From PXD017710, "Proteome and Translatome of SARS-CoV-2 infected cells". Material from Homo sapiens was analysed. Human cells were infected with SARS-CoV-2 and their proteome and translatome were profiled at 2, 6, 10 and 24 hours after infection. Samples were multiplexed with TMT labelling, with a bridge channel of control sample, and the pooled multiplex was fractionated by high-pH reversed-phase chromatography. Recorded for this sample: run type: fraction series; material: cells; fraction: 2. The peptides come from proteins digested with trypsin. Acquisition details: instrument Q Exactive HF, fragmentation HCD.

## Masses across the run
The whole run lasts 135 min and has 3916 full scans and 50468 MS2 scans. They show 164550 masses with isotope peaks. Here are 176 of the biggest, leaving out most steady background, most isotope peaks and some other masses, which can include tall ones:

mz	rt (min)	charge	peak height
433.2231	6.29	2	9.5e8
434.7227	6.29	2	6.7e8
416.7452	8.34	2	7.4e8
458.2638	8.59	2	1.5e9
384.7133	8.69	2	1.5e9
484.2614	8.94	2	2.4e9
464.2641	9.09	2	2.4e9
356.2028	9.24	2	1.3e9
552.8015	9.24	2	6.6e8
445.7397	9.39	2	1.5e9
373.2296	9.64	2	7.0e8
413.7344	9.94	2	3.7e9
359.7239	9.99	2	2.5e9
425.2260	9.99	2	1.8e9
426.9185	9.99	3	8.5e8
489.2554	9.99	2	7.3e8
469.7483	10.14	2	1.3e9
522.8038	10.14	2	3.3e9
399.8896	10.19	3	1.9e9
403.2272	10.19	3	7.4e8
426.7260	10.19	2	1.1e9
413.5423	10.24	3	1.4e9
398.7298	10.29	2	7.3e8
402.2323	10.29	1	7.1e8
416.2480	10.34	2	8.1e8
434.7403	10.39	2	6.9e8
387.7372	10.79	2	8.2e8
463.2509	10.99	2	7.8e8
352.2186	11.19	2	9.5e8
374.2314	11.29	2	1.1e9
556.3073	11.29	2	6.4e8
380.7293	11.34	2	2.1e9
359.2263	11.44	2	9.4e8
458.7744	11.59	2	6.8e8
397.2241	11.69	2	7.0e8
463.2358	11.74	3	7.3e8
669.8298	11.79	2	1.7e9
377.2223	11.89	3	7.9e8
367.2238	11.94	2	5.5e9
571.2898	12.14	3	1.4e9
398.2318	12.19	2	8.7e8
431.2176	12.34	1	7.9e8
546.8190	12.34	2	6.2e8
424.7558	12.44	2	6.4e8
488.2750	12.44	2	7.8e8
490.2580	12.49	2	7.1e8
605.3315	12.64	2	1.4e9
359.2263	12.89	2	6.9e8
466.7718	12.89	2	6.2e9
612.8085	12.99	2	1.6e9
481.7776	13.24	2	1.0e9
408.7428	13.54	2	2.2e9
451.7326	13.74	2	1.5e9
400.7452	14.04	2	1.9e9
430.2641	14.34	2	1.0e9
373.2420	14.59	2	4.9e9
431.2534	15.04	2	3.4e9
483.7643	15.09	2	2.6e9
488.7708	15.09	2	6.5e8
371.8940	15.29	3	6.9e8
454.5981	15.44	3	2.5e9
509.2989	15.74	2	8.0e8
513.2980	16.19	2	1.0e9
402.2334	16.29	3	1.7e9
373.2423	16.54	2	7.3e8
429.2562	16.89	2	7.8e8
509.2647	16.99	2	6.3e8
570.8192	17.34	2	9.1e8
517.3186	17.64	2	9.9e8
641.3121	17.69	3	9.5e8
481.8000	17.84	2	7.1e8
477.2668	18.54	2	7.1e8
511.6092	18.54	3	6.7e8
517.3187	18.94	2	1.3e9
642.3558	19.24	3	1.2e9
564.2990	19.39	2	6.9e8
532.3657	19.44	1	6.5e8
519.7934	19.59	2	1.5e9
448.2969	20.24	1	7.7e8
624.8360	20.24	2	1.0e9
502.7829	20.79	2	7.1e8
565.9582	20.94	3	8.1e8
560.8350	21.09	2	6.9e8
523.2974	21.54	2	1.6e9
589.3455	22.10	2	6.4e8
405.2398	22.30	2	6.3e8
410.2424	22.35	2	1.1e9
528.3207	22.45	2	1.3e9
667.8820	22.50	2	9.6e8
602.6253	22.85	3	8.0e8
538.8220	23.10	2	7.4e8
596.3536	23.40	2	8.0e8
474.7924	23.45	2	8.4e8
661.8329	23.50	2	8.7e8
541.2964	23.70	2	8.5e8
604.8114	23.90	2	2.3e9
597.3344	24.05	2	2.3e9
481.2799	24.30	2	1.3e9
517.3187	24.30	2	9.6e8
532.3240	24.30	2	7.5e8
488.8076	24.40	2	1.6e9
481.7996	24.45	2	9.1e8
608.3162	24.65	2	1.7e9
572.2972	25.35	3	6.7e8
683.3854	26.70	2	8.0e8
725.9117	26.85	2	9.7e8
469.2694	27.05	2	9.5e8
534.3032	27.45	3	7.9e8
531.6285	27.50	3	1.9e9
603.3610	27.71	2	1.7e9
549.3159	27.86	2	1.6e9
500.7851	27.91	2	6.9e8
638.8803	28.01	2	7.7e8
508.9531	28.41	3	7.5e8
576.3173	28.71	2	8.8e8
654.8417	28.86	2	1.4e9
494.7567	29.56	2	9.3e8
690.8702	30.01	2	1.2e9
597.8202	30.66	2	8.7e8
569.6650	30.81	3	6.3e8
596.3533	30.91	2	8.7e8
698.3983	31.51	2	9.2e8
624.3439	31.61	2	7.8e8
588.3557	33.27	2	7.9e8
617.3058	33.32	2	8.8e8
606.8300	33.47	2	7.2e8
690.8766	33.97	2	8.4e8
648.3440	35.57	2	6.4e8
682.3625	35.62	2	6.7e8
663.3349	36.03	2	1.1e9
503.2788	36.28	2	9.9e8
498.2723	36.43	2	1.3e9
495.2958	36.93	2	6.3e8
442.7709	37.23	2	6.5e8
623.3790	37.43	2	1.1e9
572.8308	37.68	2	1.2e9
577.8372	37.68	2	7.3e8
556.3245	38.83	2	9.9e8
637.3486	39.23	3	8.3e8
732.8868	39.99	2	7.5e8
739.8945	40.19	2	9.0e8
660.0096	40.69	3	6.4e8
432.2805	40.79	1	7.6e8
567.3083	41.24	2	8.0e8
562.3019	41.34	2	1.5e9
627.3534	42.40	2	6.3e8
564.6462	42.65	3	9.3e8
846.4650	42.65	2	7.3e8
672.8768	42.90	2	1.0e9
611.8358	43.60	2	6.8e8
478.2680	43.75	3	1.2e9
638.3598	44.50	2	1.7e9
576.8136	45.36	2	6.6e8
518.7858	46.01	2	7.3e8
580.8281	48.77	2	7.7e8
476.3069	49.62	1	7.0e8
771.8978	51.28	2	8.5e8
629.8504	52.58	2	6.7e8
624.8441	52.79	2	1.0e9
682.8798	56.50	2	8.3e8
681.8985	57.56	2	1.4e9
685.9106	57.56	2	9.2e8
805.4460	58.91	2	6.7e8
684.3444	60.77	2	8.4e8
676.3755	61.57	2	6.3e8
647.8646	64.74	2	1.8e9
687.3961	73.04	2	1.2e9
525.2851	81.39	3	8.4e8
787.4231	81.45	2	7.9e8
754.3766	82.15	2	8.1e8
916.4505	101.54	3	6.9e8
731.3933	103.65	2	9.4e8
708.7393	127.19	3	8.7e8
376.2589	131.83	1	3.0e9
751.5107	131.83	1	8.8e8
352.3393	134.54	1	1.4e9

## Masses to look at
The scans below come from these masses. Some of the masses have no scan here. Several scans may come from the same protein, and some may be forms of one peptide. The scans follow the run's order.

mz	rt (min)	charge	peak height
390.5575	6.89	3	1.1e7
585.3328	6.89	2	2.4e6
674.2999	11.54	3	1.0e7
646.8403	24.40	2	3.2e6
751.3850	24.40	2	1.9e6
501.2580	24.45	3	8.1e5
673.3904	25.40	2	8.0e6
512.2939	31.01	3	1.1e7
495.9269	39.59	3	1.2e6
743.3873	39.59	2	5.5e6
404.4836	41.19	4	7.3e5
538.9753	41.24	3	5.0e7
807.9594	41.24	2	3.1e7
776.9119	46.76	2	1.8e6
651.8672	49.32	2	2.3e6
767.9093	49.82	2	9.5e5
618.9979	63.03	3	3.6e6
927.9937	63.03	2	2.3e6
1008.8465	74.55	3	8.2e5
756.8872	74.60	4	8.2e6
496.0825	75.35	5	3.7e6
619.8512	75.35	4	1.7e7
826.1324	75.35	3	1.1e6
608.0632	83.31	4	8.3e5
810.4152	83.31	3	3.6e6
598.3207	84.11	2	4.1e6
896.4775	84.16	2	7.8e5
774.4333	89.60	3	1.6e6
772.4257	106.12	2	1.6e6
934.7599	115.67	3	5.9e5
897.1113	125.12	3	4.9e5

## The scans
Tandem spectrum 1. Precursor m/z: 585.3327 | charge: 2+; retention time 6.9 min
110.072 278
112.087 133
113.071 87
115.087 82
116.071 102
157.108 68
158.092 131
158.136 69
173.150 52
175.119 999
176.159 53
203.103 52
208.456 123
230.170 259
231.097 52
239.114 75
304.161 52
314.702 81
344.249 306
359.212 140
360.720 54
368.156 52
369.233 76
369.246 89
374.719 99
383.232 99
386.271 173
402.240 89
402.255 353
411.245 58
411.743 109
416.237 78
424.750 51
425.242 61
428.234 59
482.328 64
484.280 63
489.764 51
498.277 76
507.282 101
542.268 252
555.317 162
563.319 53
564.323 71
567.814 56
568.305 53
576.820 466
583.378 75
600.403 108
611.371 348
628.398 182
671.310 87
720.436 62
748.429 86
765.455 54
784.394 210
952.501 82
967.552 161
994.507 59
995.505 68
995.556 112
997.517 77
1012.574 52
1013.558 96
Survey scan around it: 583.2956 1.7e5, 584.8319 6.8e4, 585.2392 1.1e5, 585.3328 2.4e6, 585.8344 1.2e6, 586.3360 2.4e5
What each peak is: 175.119 = y1+ +R, 304.161 = y2+ +E, 542.268 = y4+ +HT, 671.310 = y5+ +E, 784.394 = y6+ +L, 386.271 = b1+ +[+229.1629]-R, 628.398 = b3+ +LE, 765.455 = b4+ +H, 383.232 = b4++, 995.556 = b6+ +TE, 498.277 = b6++, 157.108 = y1-H2O+, 158.092 = y1-NH3+, 482.328 = b2-NH3+, 611.371 = b3-NH3+, 748.429 = b4-NH3+, 374.719 = b4-NH3++, 424.750 = b5-H2O++, 425.242 = b5-NH3++, 489.764 = b6-NH3++, 600.403 = a3+, 967.552 = a6+, 576.820 = precursor-NH3++, 203.103 = internal-TE-CO, 231.097 = internal-TE, 239.114 = internal-HT, 368.156 = internal-EHT, 110.072 = imm(H), 112.087 = imm(R-NH3), 230.170 = whole tag
Matches:
1) [+229.1629]-RLEHTER - 0.99

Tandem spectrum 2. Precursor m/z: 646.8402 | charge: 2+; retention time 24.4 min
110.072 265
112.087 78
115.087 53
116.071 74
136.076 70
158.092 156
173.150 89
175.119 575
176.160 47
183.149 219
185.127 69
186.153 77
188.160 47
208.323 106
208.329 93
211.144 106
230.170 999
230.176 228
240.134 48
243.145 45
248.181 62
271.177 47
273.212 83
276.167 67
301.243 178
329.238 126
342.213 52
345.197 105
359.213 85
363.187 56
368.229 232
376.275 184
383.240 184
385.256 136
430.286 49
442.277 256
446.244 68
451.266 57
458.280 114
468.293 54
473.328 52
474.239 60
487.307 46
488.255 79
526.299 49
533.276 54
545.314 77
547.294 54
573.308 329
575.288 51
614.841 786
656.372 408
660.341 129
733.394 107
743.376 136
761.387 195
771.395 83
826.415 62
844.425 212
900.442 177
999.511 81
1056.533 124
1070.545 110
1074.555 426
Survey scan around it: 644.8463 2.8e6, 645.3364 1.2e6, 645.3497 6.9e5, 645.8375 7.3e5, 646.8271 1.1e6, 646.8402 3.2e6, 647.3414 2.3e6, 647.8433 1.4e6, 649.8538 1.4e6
What each peak is: 175.119 = y1+ +R, 385.256 = y3+ +PI, 329.238 = b1+ +[+229.1629]-V, 458.280 = b2+ +E, 573.308 = b3+ +D, 660.341 = b4+ +S, 761.387 = b5+ +T, 158.092 = y1-NH3+, 271.177 = y2-NH3+, 368.229 = y3-NH3+, 468.293 = y4-CH4SO+, 656.372 = y6-CH4SO+, 771.395 = y7-CH4SO+, 900.442 = y8-CH4SO+, 743.376 = b5-H2O+, 844.425 = b6-CH4SO+, 301.243 = a1+, 430.286 = a2+, 545.314 = a3+, 733.394 = a5+, 614.841 = precursor-CH4SO++, 112.087 = imm(R-NH3), 230.170 = whole tag
Matches:
1) [+229.1629]-VEDSTM[+15.9949]PIR - 0.99

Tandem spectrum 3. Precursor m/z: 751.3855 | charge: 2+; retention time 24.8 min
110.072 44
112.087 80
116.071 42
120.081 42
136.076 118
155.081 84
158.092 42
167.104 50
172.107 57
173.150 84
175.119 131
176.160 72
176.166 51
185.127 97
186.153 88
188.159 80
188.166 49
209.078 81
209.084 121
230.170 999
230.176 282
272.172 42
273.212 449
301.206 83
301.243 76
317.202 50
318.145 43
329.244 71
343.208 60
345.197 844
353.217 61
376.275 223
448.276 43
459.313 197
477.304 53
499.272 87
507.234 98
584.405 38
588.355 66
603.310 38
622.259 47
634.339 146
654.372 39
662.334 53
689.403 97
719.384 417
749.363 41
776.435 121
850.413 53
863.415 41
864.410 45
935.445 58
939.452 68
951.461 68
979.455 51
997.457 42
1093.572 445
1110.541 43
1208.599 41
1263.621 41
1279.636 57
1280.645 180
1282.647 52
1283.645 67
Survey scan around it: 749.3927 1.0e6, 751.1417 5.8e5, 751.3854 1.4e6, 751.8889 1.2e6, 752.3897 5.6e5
What each peak is: 376.275 = y1+ +K[+229.1629], 345.197 = b1+ +[+229.1629]-D, 499.272 = b3+ +PG, 662.334 = b4+ +Y, 749.363 = b5+ +S, 850.413 = b6+ +T, 979.455 = b7+ +E, 459.313 = y2-CH4SO+, 588.355 = y3-CH4SO+, 634.339 = y3-H2O+, 689.403 = y4-CH4SO+, 776.435 = y5-CH4SO+, 1093.572 = y8-CH4SO+, 317.202 = a1+, 951.461 = a7+, 719.384 = precursor-CH4SO++, 318.145 = internal-PGY, 136.076 = imm(Y), 230.170 = whole tag
Matches:
1) [+229.1629]-DPGYSTEM[+15.9949]K[+229.1629] - 0.99

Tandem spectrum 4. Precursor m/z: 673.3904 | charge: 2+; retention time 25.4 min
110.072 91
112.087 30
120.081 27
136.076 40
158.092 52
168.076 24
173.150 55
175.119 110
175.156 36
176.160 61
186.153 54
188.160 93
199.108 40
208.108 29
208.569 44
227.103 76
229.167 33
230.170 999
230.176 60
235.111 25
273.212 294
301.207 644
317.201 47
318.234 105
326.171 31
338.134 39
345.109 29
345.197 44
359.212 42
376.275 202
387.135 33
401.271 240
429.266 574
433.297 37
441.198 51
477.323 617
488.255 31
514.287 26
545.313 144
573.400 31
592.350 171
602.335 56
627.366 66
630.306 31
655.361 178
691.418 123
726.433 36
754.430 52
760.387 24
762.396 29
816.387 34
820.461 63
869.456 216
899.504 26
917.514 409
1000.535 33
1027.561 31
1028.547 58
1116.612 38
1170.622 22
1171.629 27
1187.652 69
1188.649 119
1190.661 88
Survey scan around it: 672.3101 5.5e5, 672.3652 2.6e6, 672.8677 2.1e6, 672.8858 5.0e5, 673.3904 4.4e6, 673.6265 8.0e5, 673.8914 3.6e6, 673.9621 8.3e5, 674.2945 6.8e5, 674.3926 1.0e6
What each peak is: 376.275 = y1+ +K[+229.1629], 477.323 = y2+ +T, 592.350 = y3+ +D, 691.418 = y4+ +V, 820.461 = y5+ +E, 917.514 = y6+ +P, 301.207 = b1+ +[+229.1629]-A, 429.266 = b2+ +Q, 655.361 = b4+ +PE, 754.430 = b5+ +V, 869.456 = b6+ +D, 899.504 = y6-H2O+, 1027.561 = y7-H2O+, 1028.547 = y7-NH3+, 514.287 = y7-H2O++, 273.212 = a1+, 401.271 = a2+, 627.366 = a4+, 726.433 = a5+, 199.108 = internal-PE-CO, 227.103 = internal-PE, 326.171 = internal-PEV, 441.198 = internal-PEVD, 230.170 = whole tag
Matches:
1) [+229.1629]-AQPEVDTK[+229.1629] - 0.99

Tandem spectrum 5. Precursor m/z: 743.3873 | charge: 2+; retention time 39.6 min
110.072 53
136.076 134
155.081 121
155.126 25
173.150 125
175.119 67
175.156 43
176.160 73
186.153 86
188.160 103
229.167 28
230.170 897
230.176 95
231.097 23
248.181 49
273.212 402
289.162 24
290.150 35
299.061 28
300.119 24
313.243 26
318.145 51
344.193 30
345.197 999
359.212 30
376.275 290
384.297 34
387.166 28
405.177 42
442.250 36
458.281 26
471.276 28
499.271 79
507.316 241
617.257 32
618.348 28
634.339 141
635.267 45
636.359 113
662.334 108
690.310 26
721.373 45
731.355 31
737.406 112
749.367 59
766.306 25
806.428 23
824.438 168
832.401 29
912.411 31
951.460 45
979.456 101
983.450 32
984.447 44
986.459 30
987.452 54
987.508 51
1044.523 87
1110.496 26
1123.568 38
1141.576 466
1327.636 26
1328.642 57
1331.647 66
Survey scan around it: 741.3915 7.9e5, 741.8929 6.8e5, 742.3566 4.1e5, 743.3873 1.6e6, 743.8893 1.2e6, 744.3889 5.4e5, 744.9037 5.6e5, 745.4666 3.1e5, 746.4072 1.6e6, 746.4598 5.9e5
Relative to scan 3, this peptide measures about 16.00 Da lighter. The peaks in common include scan 3's b1+, b3+, b4+, b5+, b7+ and y1+.
What each peak is: 376.275 = y1+ +K[+229.1629], 507.316 = y2+ +M, 636.359 = y3+ +E, 737.406 = y4+ +T, 824.438 = y5+ +S, 987.508 = y6+ +Y, 1044.523 = y7+ +G, 1141.576 = y8+ +P, 345.197 = b1+ +[+229.1629]-D, 442.250 = b2+ +P, 499.271 = b3+ +G, 662.334 = b4+ +Y, 749.367 = b5+ +S, 979.456 = b7+ +TE, 1110.496 = b8+ +M, 618.348 = y3-H2O+, 806.428 = y5-H2O+, 1123.568 = y8-H2O+, 731.355 = b5-H2O+, 832.401 = b6-H2O+, 471.276 = a3+, 634.339 = a4+, 721.373 = a5+, 951.460 = a7+, 155.081 = internal-PG, 231.097 = internal-TE, 318.145 = internal-PGY, 405.177 = internal-PGYS, 635.267 = internal-PGYSTE, 136.076 = imm(Y), 230.170 = whole tag
Matches:
1) [+229.1629]-DPGYSTEMK[+229.1629] - 0.99

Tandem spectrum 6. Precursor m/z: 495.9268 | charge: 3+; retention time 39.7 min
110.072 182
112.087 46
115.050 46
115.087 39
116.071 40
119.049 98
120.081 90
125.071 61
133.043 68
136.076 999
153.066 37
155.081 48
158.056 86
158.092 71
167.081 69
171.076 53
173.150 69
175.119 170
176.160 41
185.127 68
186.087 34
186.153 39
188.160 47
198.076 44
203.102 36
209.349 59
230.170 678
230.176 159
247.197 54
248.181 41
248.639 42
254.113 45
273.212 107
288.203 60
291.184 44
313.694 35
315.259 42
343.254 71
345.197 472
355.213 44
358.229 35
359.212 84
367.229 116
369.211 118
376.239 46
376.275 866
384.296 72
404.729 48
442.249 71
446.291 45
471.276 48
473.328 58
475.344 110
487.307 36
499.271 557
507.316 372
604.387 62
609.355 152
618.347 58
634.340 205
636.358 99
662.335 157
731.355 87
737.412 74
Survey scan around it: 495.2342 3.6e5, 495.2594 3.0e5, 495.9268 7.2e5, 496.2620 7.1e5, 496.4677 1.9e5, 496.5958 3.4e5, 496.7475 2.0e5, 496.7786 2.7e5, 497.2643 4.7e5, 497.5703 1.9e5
Same neutral mass as scan 5, at another charge and at about the same time. The peaks in common include that scan's b1+, b2+, b3+, b4+, y1+, y2+, y3+ and y4+.
What each peak is: 376.275 = y1+ +K[+229.1629], 507.316 = y2+ +M, 636.358 = y3+ +E, 737.412 = y4+ +T, 369.211 = y4++, 345.197 = b1+ +[+229.1629]-D, 442.249 = b2+ +P, 499.271 = b3+ +G, 662.335 = b4+ +Y, 618.347 = y3-H2O+, 731.355 = b5-H2O+, 471.276 = a3+, 634.340 = a4+, 155.081 = internal-PG, 136.076 = imm(Y), 230.170 = whole tag
Matches:
1) [+229.1629]-DPGYSTEMK[+229.1629] - 0.99

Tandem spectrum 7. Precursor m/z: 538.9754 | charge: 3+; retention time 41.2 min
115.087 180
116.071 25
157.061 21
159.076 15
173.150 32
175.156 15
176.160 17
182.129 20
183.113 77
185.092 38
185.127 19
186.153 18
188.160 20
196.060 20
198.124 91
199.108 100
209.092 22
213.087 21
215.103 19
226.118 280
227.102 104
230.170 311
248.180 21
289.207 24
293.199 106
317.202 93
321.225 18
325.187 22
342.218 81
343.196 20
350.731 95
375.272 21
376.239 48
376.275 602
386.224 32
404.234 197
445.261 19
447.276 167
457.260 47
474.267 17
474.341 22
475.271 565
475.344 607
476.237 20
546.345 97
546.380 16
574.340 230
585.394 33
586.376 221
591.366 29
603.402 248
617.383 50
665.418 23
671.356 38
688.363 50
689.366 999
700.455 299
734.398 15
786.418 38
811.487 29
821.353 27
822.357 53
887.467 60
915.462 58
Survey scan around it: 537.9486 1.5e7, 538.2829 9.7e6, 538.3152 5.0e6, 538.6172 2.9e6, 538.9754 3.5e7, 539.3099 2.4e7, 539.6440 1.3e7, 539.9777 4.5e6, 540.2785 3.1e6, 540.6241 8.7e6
What each peak is: 376.275 = y1+ +K[+229.1629], 475.344 = y2+ +V, 603.402 = y3+ +Q, 700.455 = y4+ +P, 350.731 = y4++, 317.202 = b1+ +[+229.1629]-S, 404.234 = b2+ +S, 475.271 = b3+ +A, 574.340 = b4+ +V, 689.366 = b5+ +D, 786.418 = b6+ +P, 915.462 = b7+ +E, 585.394 = y3-H2O+, 586.376 = y3-NH3+, 342.218 = y4-NH3++, 811.487 = y5-H2O+, 386.224 = b2-H2O+, 457.260 = b3-H2O+, 671.356 = b5-H2O+, 289.207 = a1+, 376.239 = a2+, 447.276 = a3+, 546.345 = a4+, 887.467 = a7+, 159.076 = internal-SA, 185.092 = internal-DP-CO, 198.124 = internal-PQ-CO, 199.108 = internal-PE-CO, 209.092 = internal-PE-H2O, 213.087 = internal-DP, 215.103 = internal-VD, 226.118 = internal-PQ, 227.102 = internal-PE, 325.187 = internal-PQV, 230.170 = whole tag
Matches:
1) [+229.1629]-SSAVDPEPQVK[+229.1629] - 0.99

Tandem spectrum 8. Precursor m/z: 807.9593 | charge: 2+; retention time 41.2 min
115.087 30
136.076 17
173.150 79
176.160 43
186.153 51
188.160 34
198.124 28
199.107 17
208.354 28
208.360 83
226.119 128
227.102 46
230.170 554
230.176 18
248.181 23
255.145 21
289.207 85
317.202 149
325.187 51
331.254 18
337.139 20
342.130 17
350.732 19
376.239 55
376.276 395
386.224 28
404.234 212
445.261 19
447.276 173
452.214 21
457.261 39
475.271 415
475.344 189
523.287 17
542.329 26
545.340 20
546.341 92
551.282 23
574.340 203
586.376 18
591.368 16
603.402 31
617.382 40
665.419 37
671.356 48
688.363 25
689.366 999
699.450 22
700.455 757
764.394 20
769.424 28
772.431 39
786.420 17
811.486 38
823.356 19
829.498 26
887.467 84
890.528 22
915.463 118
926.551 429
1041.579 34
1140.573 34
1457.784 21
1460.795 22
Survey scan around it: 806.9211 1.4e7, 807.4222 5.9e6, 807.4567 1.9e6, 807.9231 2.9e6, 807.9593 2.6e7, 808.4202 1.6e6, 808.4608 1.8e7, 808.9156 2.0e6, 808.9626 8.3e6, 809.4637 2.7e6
Same neutral mass as scan 7, at another charge and at about the same time. The peaks in common include that scan's b4+, b5+, b6+, b7+, y1+, y2+, y3+ and y4+.
What each peak is: 376.276 = y1+ +K[+229.1629], 475.344 = y2+ +V, 603.402 = y3+ +Q, 700.455 = y4+ +P, 829.498 = y5+ +E, 926.551 = y6+ +P, 1041.579 = y7+ +D, 317.202 = b1+ +[+229.1629]-S, 404.234 = b2+ +S, 475.271 = b3+ +A, 574.340 = b4+ +V, 689.366 = b5+ +D, 786.420 = b6+ +P, 915.463 = b7+ +E, 1140.573 = b9+ +PQ, 586.376 = y3-NH3+, 811.486 = y5-H2O+, 386.224 = b2-H2O+, 457.261 = b3-H2O+, 671.356 = b5-H2O+, 289.207 = a1+, 376.239 = a2+, 447.276 = a3+, 546.341 = a4+, 887.467 = a7+, 198.124 = internal-PQ-CO, 199.107 = internal-PE-CO, 226.119 = internal-PQ, 227.102 = internal-PE, 325.187 = internal-PQV, 342.130 = internal-DPE, 452.214 = internal-PEPQ, 551.282 = internal-PEPQV, 230.170 = whole tag
Matches:
1) [+229.1629]-SSAVDPEPQVK[+229.1629] - 0.99

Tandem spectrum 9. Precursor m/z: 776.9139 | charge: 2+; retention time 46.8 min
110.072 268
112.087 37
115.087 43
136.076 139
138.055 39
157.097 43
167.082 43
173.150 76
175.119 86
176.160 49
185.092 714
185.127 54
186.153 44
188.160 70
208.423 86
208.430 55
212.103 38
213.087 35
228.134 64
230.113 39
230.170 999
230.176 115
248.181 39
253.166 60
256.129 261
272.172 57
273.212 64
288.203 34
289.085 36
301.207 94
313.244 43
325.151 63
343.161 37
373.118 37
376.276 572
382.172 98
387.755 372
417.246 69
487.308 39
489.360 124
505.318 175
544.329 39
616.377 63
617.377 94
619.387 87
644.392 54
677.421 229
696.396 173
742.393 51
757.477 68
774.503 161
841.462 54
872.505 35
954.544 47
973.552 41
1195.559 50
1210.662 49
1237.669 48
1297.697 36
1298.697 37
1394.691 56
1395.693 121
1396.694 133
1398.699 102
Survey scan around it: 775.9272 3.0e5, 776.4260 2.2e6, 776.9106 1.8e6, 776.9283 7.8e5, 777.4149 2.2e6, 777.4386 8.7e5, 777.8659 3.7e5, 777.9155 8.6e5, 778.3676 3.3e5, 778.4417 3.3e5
What each peak is: 376.276 = y1+ +K[+229.1629], 505.318 = y2+ +E, 774.503 = y4+ +LR, 1210.662 = y8+, 1297.697 = y9+ +S, 185.092 = b2+ +[+42.0106]-AA, 256.129 = b3+ +A, 343.161 = b4+ +S, 487.308 = y2-H2O+, 644.392 = y3-NH3+, 757.477 = y4-NH3+, 872.505 = y5-NH3+, 973.552 = y6-NH3+, 167.082 = b2-H2O+, 325.151 = b4-H2O+, 382.172 = b5-H2O+, 157.097 = a2+, 228.134 = a3+, 212.103 = internal-AAS-H2O, 230.113 = internal-AAS, 112.087 = imm(R-NH3), 136.076 = imm(Y), 230.170 = whole tag, 1298.697 = y9+ isotope
Matches:
1) [+42.0106]-AAASGYTDLREK[+229.1629] - 0.99

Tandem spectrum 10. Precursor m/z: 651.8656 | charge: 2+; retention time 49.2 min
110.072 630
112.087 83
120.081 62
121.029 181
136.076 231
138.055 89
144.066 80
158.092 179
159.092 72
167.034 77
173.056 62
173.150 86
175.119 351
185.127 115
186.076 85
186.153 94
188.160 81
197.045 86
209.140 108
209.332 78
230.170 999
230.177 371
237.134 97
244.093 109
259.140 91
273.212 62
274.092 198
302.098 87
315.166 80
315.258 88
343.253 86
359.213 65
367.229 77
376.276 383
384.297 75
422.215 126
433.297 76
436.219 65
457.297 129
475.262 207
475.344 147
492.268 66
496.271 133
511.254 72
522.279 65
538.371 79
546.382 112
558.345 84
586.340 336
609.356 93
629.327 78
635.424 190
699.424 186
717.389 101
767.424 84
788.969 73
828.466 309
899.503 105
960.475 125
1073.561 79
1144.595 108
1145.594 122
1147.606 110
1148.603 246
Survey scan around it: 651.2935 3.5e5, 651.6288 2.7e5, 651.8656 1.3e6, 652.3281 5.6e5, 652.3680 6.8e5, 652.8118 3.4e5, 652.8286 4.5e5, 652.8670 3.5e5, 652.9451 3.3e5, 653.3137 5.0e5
What each peak is: 175.119 = y1+ +R, 475.262 = y4+ +AQT, 717.389 = y6+ +LE, 960.475 = y8+ +NE, 343.253 = b1+ +[+229.1629]-L, 457.297 = b2+ +N, 586.340 = b3+ +E, 699.424 = b4+ +L, 828.466 = b5+ +E, 899.503 = b6+ +A, 158.092 = y1-NH3+, 259.140 = y2-NH3+, 315.258 = a1+, 558.345 = a3+, 112.087 = imm(R-NH3), 230.170 = whole tag
Matches:
1) [+229.1629]-LNELEAQTR - 0.99

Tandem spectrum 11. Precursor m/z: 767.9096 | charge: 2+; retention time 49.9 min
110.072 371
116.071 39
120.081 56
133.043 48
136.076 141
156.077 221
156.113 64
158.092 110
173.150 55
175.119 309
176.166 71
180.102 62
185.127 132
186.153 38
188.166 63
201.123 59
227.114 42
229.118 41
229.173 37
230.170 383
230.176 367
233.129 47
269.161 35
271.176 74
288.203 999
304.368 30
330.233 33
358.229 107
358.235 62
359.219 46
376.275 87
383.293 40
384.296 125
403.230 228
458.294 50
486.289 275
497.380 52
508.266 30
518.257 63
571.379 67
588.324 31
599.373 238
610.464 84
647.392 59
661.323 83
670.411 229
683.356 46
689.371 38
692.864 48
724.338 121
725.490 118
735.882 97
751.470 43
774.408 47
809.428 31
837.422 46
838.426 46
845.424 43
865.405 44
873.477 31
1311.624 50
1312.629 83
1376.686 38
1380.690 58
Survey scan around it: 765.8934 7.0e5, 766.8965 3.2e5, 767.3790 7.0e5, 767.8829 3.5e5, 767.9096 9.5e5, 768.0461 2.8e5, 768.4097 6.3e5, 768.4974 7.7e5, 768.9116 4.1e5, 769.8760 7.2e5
What each peak is: 175.119 = y1+ +R, 288.203 = y2+ +L, 403.230 = y3+ +D, 518.257 = y4+ +D, 865.405 = y7+ +PYS, 358.229 = b1+ +[+229.1629]-Q, 486.289 = b2+ +Q, 599.373 = b3+ +L, 670.411 = b4+ +A, 158.092 = y1-NH3+, 271.176 = y2-NH3+, 330.233 = a1+, 458.294 = a2+, 571.379 = a3+, 185.127 = internal-LA, 201.123 = internal-DL-CO, 229.118 = internal-DL, 136.076 = imm(Y), 230.170 = whole tag
Matches:
1) [+229.1629]-QQLAPYSDDLR - 0.99

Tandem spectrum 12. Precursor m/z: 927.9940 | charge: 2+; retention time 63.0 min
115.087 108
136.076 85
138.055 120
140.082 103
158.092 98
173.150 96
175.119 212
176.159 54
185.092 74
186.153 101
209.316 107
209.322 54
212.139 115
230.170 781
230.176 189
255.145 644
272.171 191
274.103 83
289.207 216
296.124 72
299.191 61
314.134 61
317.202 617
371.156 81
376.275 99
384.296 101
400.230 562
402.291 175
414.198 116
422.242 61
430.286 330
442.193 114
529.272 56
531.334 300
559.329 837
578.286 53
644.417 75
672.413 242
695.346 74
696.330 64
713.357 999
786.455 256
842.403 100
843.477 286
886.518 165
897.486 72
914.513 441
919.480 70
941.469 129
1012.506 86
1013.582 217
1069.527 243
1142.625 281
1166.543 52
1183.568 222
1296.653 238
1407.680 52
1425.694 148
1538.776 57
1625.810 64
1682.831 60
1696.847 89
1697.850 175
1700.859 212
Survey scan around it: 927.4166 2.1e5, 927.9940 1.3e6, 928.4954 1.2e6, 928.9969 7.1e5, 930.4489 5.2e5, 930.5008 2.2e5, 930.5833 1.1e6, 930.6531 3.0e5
What each peak is: 175.119 = y1+ +R, 272.171 = y2+ +P, 400.230 = y4+ +GA, 529.272 = y5+ +E, 713.357 = y7+ +PS, 842.403 = y8+ +E, 941.469 = y9+ +V, 1012.506 = y10+ +A, 1069.527 = y11+ +G, 1183.568 = y12+ +N, 1296.653 = y13+ +L, 1425.694 = y14+ +E, 1538.776 = y15+ +L, 317.202 = b1+ +[+229.1629]-S, 430.286 = b2+ +L, 559.329 = b3+ +E, 672.413 = b4+ +L, 786.455 = b5+ +N, 843.477 = b6+ +G, 914.513 = b7+ +A, 1013.582 = b8+ +V, 1142.625 = b9+ +E, 158.092 = y1-NH3+, 255.145 = y2-NH3+, 695.346 = y7-H2O+, 696.330 = y7-NH3+, 1166.543 = y12-NH3+, 1407.680 = y14-H2O+, 897.486 = b7-NH3+, 289.207 = a1+, 402.291 = a2+, 531.334 = a3+, 644.417 = a4+, 886.518 = a7+, 919.480 = precursor-NH3++, 185.092 = internal-PS, 274.103 = internal-SEG, 296.124 = internal-EPS-H2O, 314.134 = internal-EPS, 371.156 = internal-PSEG, 414.198 = internal-ELNG, 442.193 = internal-PSEGA, 230.170 = whole tag
Matches:
1) [+229.1629]-SLELNGAVEPSEGAPR - 0.99

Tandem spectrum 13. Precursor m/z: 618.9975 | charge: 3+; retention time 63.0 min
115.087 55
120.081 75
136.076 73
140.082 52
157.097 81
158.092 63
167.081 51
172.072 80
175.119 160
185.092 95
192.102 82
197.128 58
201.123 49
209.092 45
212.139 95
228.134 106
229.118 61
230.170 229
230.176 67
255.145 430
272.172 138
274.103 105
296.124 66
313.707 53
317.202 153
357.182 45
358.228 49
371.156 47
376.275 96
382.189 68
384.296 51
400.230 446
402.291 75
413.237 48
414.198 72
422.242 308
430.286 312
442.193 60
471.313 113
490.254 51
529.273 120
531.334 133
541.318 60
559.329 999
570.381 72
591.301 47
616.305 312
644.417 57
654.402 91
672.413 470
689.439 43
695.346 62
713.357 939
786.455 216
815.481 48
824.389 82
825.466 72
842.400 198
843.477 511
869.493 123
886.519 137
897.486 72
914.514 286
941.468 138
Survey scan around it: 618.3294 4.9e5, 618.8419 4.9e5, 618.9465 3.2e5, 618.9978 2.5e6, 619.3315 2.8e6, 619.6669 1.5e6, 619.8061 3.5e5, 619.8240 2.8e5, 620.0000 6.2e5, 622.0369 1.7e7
The same neutral mass as scan 12, in a different charge state and at about the same time. Recurring here: that scan's b7+, y1+, y2+, y4+, y5+, y7+, y8+ and y9+.
What each peak is: 175.119 = y1+ +R, 272.172 = y2+ +P, 400.230 = y4+ +GA, 529.273 = y5+ +E, 616.305 = y6+ +S, 713.357 = y7+ +P, 357.182 = y7++, 842.400 = y8+ +E, 941.468 = y9+ +V, 317.202 = b1+ +[+229.1629]-S, 430.286 = b2+ +L, 559.329 = b3+ +E, 672.413 = b4+ +L, 786.455 = b5+ +N, 843.477 = b6+ +G, 914.514 = b7+ +A, 158.092 = y1-NH3+, 255.145 = y2-NH3+, 695.346 = y7-H2O+, 824.389 = y8-H2O+, 541.318 = b3-H2O+, 654.402 = b4-H2O+, 825.466 = b6-H2O+, 897.486 = b7-NH3+, 402.291 = a2+, 531.334 = a3+, 644.417 = a4+, 815.481 = a6+, 886.519 = a7+, 157.097 = internal-PS-CO, 167.081 = internal-PS-H2O, 172.072 = internal-NG, 185.092 = internal-PS, 201.123 = internal-VE-CO, 228.134 = internal-LN, 229.118 = internal-VE, 274.103 = internal-SEG, 371.156 = internal-PSEG, 414.198 = internal-ELNG, 442.193 = internal-PSEGA, 230.170 = whole tag
Matches:
1) [+229.1629]-SLELNGAVEPSEGAPR - 0.99

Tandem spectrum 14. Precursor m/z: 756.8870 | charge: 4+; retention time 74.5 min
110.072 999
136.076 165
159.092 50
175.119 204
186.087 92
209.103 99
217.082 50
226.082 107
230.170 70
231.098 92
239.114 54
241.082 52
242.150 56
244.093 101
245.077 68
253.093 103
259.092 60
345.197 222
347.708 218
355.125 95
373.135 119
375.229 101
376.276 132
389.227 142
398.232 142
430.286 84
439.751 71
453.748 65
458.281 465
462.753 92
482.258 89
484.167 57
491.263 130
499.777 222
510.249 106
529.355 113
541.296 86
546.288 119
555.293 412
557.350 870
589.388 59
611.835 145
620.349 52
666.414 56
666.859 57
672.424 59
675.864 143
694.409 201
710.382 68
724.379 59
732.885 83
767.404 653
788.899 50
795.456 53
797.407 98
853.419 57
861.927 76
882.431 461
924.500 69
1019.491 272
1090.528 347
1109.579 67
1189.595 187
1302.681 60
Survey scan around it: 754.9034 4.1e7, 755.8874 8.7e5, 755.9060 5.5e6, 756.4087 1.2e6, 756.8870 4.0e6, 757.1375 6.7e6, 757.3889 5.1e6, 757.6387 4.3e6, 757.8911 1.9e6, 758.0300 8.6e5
What each peak is: 175.119 = y1+ +R, 710.382 = y6+, 767.404 = y7+ +G, 882.431 = y8+ +D, 1019.491 = y9+ +H, 510.249 = y9++, 1090.528 = y10+ +A, 1189.595 = y11+ +V, 1302.681 = y12+ +I, 345.197 = b1+ +[+229.1629]-D, 458.281 = b2+ +L, 557.350 = b3+ +V, 694.409 = b4+ +H, 347.708 = b4++, 795.456 = b5+ +T, 398.232 = b5++, 924.500 = b6+ +E, 462.753 = b6++, 491.263 = b7++ +G, 1109.579 = b8+ +Q, 555.293 = b8++, 611.835 = b9++ +L, 675.864 = b10++ +Q, 732.885 = b11++ +N, 797.407 = b12++ +E, 861.927 = b13++ +E, 389.227 = b5-H2O++, 453.748 = b6-H2O++, 482.258 = b7-H2O++, 546.288 = b8-H2O++, 666.859 = b10-H2O++, 724.379 = b11-NH3++, 788.899 = b12-NH3++, 853.419 = b13-NH3++, 430.286 = a2+, 529.355 = a3+, 666.414 = a4+, 186.087 = internal-GQ, 209.103 = internal-AH, 226.082 = internal-NE-H2O, 231.098 = internal-TE, 239.114 = internal-HT, 241.082 = internal-EE-H2O, 242.150 = internal-QL, 244.093 = internal-NE, 253.093 = internal-HD, 259.092 = internal-EE, 355.125 = internal-NEE-H2O, 373.135 = internal-NEE, 110.072 = imm(H), 136.076 = imm(Y), 230.170 = whole tag
Matches:
1) [+229.1629]-DLVHTEGQLQNEEIVAHDGSATYLR - 0.99

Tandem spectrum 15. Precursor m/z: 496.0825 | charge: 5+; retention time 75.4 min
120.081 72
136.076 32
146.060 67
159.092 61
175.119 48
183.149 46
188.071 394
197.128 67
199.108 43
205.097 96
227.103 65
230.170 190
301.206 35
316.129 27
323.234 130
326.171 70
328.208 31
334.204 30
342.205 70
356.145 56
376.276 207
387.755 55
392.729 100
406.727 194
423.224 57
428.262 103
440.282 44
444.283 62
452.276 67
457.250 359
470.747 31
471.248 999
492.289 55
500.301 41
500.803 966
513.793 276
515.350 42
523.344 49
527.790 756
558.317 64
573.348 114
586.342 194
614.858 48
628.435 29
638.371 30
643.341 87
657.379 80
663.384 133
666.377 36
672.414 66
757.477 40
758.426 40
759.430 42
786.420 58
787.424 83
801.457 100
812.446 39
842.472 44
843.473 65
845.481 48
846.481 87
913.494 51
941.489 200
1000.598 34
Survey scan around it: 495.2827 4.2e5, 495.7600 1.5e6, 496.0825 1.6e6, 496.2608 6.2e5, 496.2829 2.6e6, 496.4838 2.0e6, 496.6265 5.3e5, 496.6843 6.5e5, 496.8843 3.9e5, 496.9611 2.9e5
What each peak is: 376.276 = y1+ +K[+229.1629], 323.234 = y3++ +IR, 387.755 = y4++ +E, 452.276 = y5++ +E, 1000.598 = y6+ +P, 500.803 = y6++, 334.204 = y6+++, 558.317 = y7++ +D, 614.858 = y8++ +L, 663.384 = y9++ +P, 342.205 = b4++, 812.446 = b5+ +E, 406.727 = b5++, 941.489 = b6+ +E, 471.248 = b6++, 527.790 = b7++ +L, 787.424 = b12++, 515.350 = y2-NH3+, 628.435 = y3-NH3+, 757.477 = y4-NH3+, 492.289 = y6-NH3++, 440.282 = b2-NH3+, 666.377 = b4-NH3+, 913.494 = a6+, 199.108 = internal-PE-CO, 227.103 = internal-PE, 326.171 = internal-PLD, 356.145 = internal-PEE, 423.224 = internal-PPLD, 230.170 = whole tag
Matches:
1) [+229.1629]-RAPEEELPPLDPEEIRK[+229.1629] - 0.99

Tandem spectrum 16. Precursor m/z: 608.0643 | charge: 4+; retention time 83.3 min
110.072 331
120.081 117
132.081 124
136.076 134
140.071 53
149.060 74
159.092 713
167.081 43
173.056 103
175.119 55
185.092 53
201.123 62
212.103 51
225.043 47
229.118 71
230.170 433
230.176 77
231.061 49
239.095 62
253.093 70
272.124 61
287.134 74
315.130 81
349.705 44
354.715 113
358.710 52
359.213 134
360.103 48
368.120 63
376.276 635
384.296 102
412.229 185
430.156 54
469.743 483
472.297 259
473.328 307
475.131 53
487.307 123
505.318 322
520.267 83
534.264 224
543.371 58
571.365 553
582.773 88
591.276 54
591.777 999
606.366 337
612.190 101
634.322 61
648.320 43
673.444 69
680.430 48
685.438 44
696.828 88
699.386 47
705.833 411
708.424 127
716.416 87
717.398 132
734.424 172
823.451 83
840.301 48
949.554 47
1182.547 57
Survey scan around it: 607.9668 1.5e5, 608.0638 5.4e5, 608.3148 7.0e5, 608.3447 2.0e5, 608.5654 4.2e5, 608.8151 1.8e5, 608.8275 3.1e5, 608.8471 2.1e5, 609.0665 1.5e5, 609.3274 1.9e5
What each peak is: 376.276 = y1+ +K[+229.1629], 505.318 = y2+ +E, 606.366 = y3+ +T, 734.424 = y4+ +Q, 359.213 = b1+ +[+229.1629]-E, 472.297 = b2+ +L, 571.365 = b3+ +V, 708.424 = b4+ +H, 354.715 = b4++, 823.451 = b5+ +D, 412.229 = b5++, 469.743 = b6++ +D, 534.264 = b7++ +E, 1182.547 = b8+ +D, 591.777 = b8++, 648.320 = b9++ +I, 705.833 = b10++ +D, 487.307 = y2-H2O+, 716.416 = y4-H2O+, 717.398 = y4-NH3+, 358.710 = y4-H2O++, 582.773 = b8-H2O++, 696.828 = b10-H2O++, 543.371 = a3+, 680.430 = a4+, 201.123 = internal-DI-CO, 229.118 = internal-DI, 231.061 = internal-DD, 253.093 = internal-HD, 360.103 = internal-DDE, 368.120 = internal-HDD, 475.131 = internal-DDED, 110.072 = imm(H), 159.092 = imm(W), 230.170 = whole tag
Matches:
1) [+229.1629]-ELVHDDEDIDWVQTEK[+229.1629] - 0.99

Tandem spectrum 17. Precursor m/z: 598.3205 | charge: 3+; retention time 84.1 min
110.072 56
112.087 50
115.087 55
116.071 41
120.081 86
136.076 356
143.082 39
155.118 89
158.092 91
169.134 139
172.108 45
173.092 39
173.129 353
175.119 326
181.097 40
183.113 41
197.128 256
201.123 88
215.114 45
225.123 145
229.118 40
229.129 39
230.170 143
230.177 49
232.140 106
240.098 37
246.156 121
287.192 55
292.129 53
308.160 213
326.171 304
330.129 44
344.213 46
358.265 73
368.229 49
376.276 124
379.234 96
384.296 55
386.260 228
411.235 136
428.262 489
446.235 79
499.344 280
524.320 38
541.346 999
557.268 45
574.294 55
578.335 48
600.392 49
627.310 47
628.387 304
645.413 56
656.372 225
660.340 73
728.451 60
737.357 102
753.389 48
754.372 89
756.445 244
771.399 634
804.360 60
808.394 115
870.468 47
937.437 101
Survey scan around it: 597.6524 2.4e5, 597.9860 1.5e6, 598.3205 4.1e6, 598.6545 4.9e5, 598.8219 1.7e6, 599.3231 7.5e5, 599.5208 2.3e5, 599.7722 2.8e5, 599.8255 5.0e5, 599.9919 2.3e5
What each peak is: 175.119 = y1+ +R, 246.156 = y2+ +A, 446.235 = y4+ +AE, 574.294 = y5+ +Q, 737.357 = y6+ +Y, 808.394 = y7+ +A, 937.437 = y8+ +E, 753.389 = y13++, 287.192 = b1+ +[+229.1629]-G, 386.260 = b2+ +V, 499.344 = b3+ +L, 628.387 = b4+ +E, 756.445 = b5+ +Q, 158.092 = y1-NH3+, 229.129 = y2-NH3+, 557.268 = y5-NH3+, 358.265 = a2+, 600.392 = a4+, 728.451 = a5+, 112.087 = imm(R-NH3), 136.076 = imm(Y), 230.170 = whole tag
Matches:
1) [+229.1629]-GVLEQVEAYQAEAR selected as M+1 - 0.99

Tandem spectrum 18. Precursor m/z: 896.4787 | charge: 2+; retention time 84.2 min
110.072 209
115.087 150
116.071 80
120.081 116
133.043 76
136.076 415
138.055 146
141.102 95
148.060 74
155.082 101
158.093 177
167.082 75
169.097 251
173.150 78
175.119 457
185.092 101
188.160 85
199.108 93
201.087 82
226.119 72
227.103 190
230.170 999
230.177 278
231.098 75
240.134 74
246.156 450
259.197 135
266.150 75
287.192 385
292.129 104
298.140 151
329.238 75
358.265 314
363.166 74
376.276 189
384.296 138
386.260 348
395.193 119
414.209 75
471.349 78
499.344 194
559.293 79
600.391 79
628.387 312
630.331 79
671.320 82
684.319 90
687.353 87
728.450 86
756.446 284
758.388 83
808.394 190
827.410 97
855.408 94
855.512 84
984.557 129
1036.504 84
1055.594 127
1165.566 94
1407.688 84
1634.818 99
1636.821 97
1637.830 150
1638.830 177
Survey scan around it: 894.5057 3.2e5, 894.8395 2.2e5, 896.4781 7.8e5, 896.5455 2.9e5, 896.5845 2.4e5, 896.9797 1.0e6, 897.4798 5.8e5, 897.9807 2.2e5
What each peak is: 175.119 = y1+ +R, 246.156 = y2+ +A, 808.394 = y7+, 1036.504 = y9+ +VE, 287.192 = b1+ +[+229.1629]-G, 386.260 = b2+ +V, 499.344 = b3+ +L, 628.387 = b4+ +E, 756.446 = b5+ +Q, 855.512 = b6+ +V, 984.557 = b7+ +E, 1055.594 = b8+ +A, 158.093 = y1-NH3+, 259.197 = a1+, 358.265 = a2+, 471.349 = a3+, 600.391 = a4+, 728.450 = a5+, 201.087 = internal-EA, 292.129 = internal-YQ, 363.166 = internal-AYQ, 136.076 = imm(Y), 230.170 = whole tag
Matches:
1) [+229.1629]-GVLEQVEAYQAEAR - 0.99

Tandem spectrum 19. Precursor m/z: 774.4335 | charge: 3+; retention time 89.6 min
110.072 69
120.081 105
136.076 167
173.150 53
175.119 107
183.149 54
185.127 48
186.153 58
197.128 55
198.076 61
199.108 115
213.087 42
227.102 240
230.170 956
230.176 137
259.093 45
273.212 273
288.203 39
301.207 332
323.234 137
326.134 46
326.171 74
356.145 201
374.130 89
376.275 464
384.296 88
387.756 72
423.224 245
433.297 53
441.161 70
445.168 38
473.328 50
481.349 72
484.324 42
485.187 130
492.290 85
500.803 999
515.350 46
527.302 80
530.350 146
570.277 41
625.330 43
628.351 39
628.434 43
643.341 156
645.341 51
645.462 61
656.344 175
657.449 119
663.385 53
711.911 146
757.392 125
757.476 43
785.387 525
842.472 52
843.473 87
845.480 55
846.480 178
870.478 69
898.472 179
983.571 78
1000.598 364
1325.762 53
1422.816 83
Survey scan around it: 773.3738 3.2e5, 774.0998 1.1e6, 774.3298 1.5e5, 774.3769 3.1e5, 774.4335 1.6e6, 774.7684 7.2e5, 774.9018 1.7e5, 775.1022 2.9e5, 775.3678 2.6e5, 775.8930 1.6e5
What each peak is: 376.275 = y1+ +K[+229.1629], 645.462 = y3+ +IR, 323.234 = y3++, 387.756 = y4++ +E, 1000.598 = y6+ +PE, 500.803 = y6++, 1325.762 = y9+ +PLD, 663.385 = y9++, 1422.816 = y10+ +P, 711.911 = y10++, 301.207 = b1+ +[+229.1629]-A, 527.302 = b3+ +PE, 656.344 = b4+ +E, 785.387 = b5+ +E, 898.472 = b6+ +L, 515.350 = y2-NH3+, 628.434 = y3-NH3+, 757.476 = y4-NH3+, 983.571 = y6-NH3+, 492.290 = y6-NH3++, 273.212 = a1+, 628.351 = a4+, 757.392 = a5+, 870.478 = a6+, 199.108 = internal-PE-CO, 213.087 = internal-DP, 227.102 = internal-PE, 259.093 = internal-EE, 326.171 = internal-PLD, 356.145 = internal-PEE, 423.224 = internal-PPLD, 485.187 = internal-PEEE, 625.330 = internal-PEEIR, 230.170 = whole tag
Matches:
1) [+229.1629]-APEEELPPLDPEEIRK[+229.1629] selected as M+1 - 0.99

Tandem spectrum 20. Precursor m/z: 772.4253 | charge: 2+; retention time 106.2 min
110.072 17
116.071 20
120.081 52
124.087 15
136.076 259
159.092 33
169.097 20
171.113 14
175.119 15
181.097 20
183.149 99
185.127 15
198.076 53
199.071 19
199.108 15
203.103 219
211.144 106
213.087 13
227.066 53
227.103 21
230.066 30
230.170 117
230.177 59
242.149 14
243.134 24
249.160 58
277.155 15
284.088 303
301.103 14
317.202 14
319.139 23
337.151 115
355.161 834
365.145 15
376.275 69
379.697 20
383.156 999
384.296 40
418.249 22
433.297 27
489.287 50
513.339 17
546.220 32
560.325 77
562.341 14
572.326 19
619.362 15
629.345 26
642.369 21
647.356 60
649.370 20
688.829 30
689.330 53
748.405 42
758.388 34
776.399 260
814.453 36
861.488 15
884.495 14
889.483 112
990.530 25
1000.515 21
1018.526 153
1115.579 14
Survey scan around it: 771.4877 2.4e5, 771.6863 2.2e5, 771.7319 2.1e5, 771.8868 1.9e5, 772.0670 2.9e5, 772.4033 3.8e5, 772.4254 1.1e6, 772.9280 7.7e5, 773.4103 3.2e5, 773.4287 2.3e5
What each peak is: 203.103 = y2+ +PS, 317.202 = b1+ +[+229.1629]-S, 418.249 = b2+ +T, 489.287 = b3+ +A, 560.325 = b4+ +A, 647.356 = b5+ +S, 776.399 = b6+ +E, 889.483 = b7+ +L, 1018.526 = b8+ +E, 1115.579 = b9+ +P, 629.345 = b5-H2O+, 758.388 = b6-H2O+, 1000.515 = b8-H2O+, 619.362 = a5+, 748.405 = a6+, 861.488 = a7+, 990.530 = a8+, 230.170 = whole tag
Matches:
1) [+229.1629]-STAASELEPLLPS - 0.99

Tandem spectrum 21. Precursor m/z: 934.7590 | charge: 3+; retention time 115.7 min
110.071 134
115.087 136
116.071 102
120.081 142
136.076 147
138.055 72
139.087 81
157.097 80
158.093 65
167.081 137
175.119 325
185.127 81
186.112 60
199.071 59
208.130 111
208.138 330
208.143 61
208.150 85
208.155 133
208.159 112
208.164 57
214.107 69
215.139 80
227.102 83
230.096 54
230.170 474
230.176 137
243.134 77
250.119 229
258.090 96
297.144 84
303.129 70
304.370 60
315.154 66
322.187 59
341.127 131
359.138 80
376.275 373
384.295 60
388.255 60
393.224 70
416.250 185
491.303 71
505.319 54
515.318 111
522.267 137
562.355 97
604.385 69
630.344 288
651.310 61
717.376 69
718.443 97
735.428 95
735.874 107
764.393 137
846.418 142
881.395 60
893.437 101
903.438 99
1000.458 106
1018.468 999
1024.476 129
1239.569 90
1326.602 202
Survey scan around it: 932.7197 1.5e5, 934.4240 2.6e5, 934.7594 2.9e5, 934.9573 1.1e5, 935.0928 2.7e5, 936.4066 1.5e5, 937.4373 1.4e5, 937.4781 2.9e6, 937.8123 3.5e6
What each peak is: 175.119 = y1+ +R, 322.187 = y2+ +F, 393.224 = y3+ +A, 522.267 = y4+ +E, 651.310 = y5+ +E, 764.393 = y6+ +L, 893.437 = y7+ +E, 1024.476 = y8+ +M, 1239.569 = y10+ +SQ, 1326.602 = y11+ +S, 416.250 = b1+ +[+229.1629]-W, 515.318 = b2+ +V, 630.344 = b3+ +D, 717.376 = b4+ +S, 846.418 = b5+ +E, 903.438 = b6+ +G, 1018.468 = b7+ +D, 158.093 = y1-NH3+, 1000.458 = b7-H2O+, 388.255 = a1+, 215.139 = internal-EL-CO, 230.096 = internal-PC[+57.0215]-CO, 243.134 = internal-EL, 258.090 = internal-PC[+57.0215], 303.129 = internal-SSQ, 341.127 = internal-PC[+57.0215]T-H2O, 359.138 = internal-PC[+57.0215]T, 120.081 = imm(F), 230.170 = whole tag
Matches:
1) [+229.1629]-WVDSEGDPC[+57.0215]TVSSQMELEEAFR selected as M+1 - 0.99

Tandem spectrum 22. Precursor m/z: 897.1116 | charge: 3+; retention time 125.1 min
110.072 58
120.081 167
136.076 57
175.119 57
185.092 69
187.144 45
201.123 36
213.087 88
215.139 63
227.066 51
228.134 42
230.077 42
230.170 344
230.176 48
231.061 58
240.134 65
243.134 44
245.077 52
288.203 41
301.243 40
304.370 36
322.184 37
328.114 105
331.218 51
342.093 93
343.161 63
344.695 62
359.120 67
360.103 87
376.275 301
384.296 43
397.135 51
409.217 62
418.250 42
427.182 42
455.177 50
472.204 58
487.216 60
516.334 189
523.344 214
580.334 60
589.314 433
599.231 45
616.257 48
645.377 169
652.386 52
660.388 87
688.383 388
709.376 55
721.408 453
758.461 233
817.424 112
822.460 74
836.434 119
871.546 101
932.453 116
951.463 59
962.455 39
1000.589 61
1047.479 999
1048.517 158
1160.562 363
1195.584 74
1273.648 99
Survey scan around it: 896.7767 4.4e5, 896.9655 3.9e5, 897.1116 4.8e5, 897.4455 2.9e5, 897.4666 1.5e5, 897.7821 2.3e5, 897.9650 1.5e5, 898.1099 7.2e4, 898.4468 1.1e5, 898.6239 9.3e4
What each peak is: nothing assigned
Matches: unassigned

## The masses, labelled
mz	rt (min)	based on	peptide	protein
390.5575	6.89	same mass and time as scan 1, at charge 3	[+229.1629]-RLEHTER	RAVER1
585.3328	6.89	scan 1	[+229.1629]-RLEHTER	RAVER1
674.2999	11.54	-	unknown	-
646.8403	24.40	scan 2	[+229.1629]-VEDSTM[+15.9949]PIR	HP1BP3
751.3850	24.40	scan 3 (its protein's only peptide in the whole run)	[+229.1629]-DPGYSTEM[+15.9949]K[+229.1629]	ENOSF1 (rests on one peptide)
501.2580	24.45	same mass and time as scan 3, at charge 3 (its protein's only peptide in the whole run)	[+229.1629]-DPGYSTEM[+15.9949]K[+229.1629]	ENOSF1 (rests on one peptide)
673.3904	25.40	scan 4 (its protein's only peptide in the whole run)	[+229.1629]-AQPEVDTK[+229.1629]	PTCD1 (rests on one peptide)
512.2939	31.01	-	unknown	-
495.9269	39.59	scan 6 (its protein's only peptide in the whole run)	[+229.1629]-DPGYSTEMK[+229.1629]	ENOSF1 (rests on one peptide)
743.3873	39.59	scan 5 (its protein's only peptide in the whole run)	[+229.1629]-DPGYSTEMK[+229.1629]	ENOSF1 (rests on one peptide)
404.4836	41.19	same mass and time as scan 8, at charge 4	[+229.1629]-SSAVDPEPQVK[+229.1629]	HP1BP3
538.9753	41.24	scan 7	[+229.1629]-SSAVDPEPQVK[+229.1629]	HP1BP3
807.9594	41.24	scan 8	[+229.1629]-SSAVDPEPQVK[+229.1629]	HP1BP3
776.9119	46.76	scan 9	[+42.0106]-AAASGYTDLREK[+229.1629]	ALKBH5
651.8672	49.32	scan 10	[+229.1629]-LNELEAQTR	KDM5C (or a close relative)
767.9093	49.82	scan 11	[+229.1629]-QQLAPYSDDLR	APOA1 of Bos taurus, a contaminant
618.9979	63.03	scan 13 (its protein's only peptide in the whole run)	[+229.1629]-SLELNGAVEPSEGAPR	STRN4 (rests on one peptide)
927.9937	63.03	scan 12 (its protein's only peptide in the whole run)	[+229.1629]-SLELNGAVEPSEGAPR	STRN4 (rests on one peptide)
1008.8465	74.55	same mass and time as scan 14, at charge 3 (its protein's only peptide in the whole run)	[+229.1629]-DLVHTEGQLQNEEIVAHDGSATYLR	IFT25 (rests on one peptide)
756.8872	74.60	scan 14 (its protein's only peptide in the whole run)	[+229.1629]-DLVHTEGQLQNEEIVAHDGSATYLR	IFT25 (rests on one peptide)
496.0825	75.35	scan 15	[+229.1629]-RAPEEELPPLDPEEIRK[+229.1629]	RAVER1
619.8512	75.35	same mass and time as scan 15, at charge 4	[+229.1629]-RAPEEELPPLDPEEIRK[+229.1629]	RAVER1
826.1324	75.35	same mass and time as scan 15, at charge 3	[+229.1629]-RAPEEELPPLDPEEIRK[+229.1629]	RAVER1
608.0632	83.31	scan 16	[+229.1629]-ELVHDDEDIDWVQTEK[+229.1629]	PRKCZ
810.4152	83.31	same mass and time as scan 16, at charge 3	[+229.1629]-ELVHDDEDIDWVQTEK[+229.1629]	PRKCZ
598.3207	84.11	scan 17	[+229.1629]-GVLEQVEAYQAEAR selected as M+1	KDM5C
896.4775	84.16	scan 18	[+229.1629]-GVLEQVEAYQAEAR	KDM5C
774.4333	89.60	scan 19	[+229.1629]-APEEELPPLDPEEIRK[+229.1629] selected as M+1	RAVER1
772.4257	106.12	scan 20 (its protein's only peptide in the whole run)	[+229.1629]-STAASELEPLLPS	SLC66A1 (rests on one peptide)
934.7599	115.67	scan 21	[+229.1629]-WVDSEGDPC[+57.0215]TVSSQMELEEAFR selected as M+1	PRKCZ
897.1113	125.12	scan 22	unknown	-

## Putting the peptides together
- Scans 1, 15 and 19: 3 peptides of Ribonucleoprotein PTB-binding 1 (RAVER1, Q8IY67). These scans cover residues 30-53 of its 606 residues.
- Scans 2, 7 and 8: 2 peptides of Heterochromatin protein 1-binding protein 3 (HP1BP3, Q5SSJ5). These scans cover residues 34-42 and 248-258 of its 553 residues.
- Scans 10, 17 and 18: 2 peptides of Lysine-specific demethylase 5C (KDM5C, P41229). These scans cover residues 72-80 and 875-888 of its 1560 residues. 1 of the peptides could also come from a close relative.
- Scans 16 and 21: 2 peptides of Protein kinase C zeta type (PRKCZ, Q05513). These scans cover residues 60-81 and 286-301 of its 592 residues.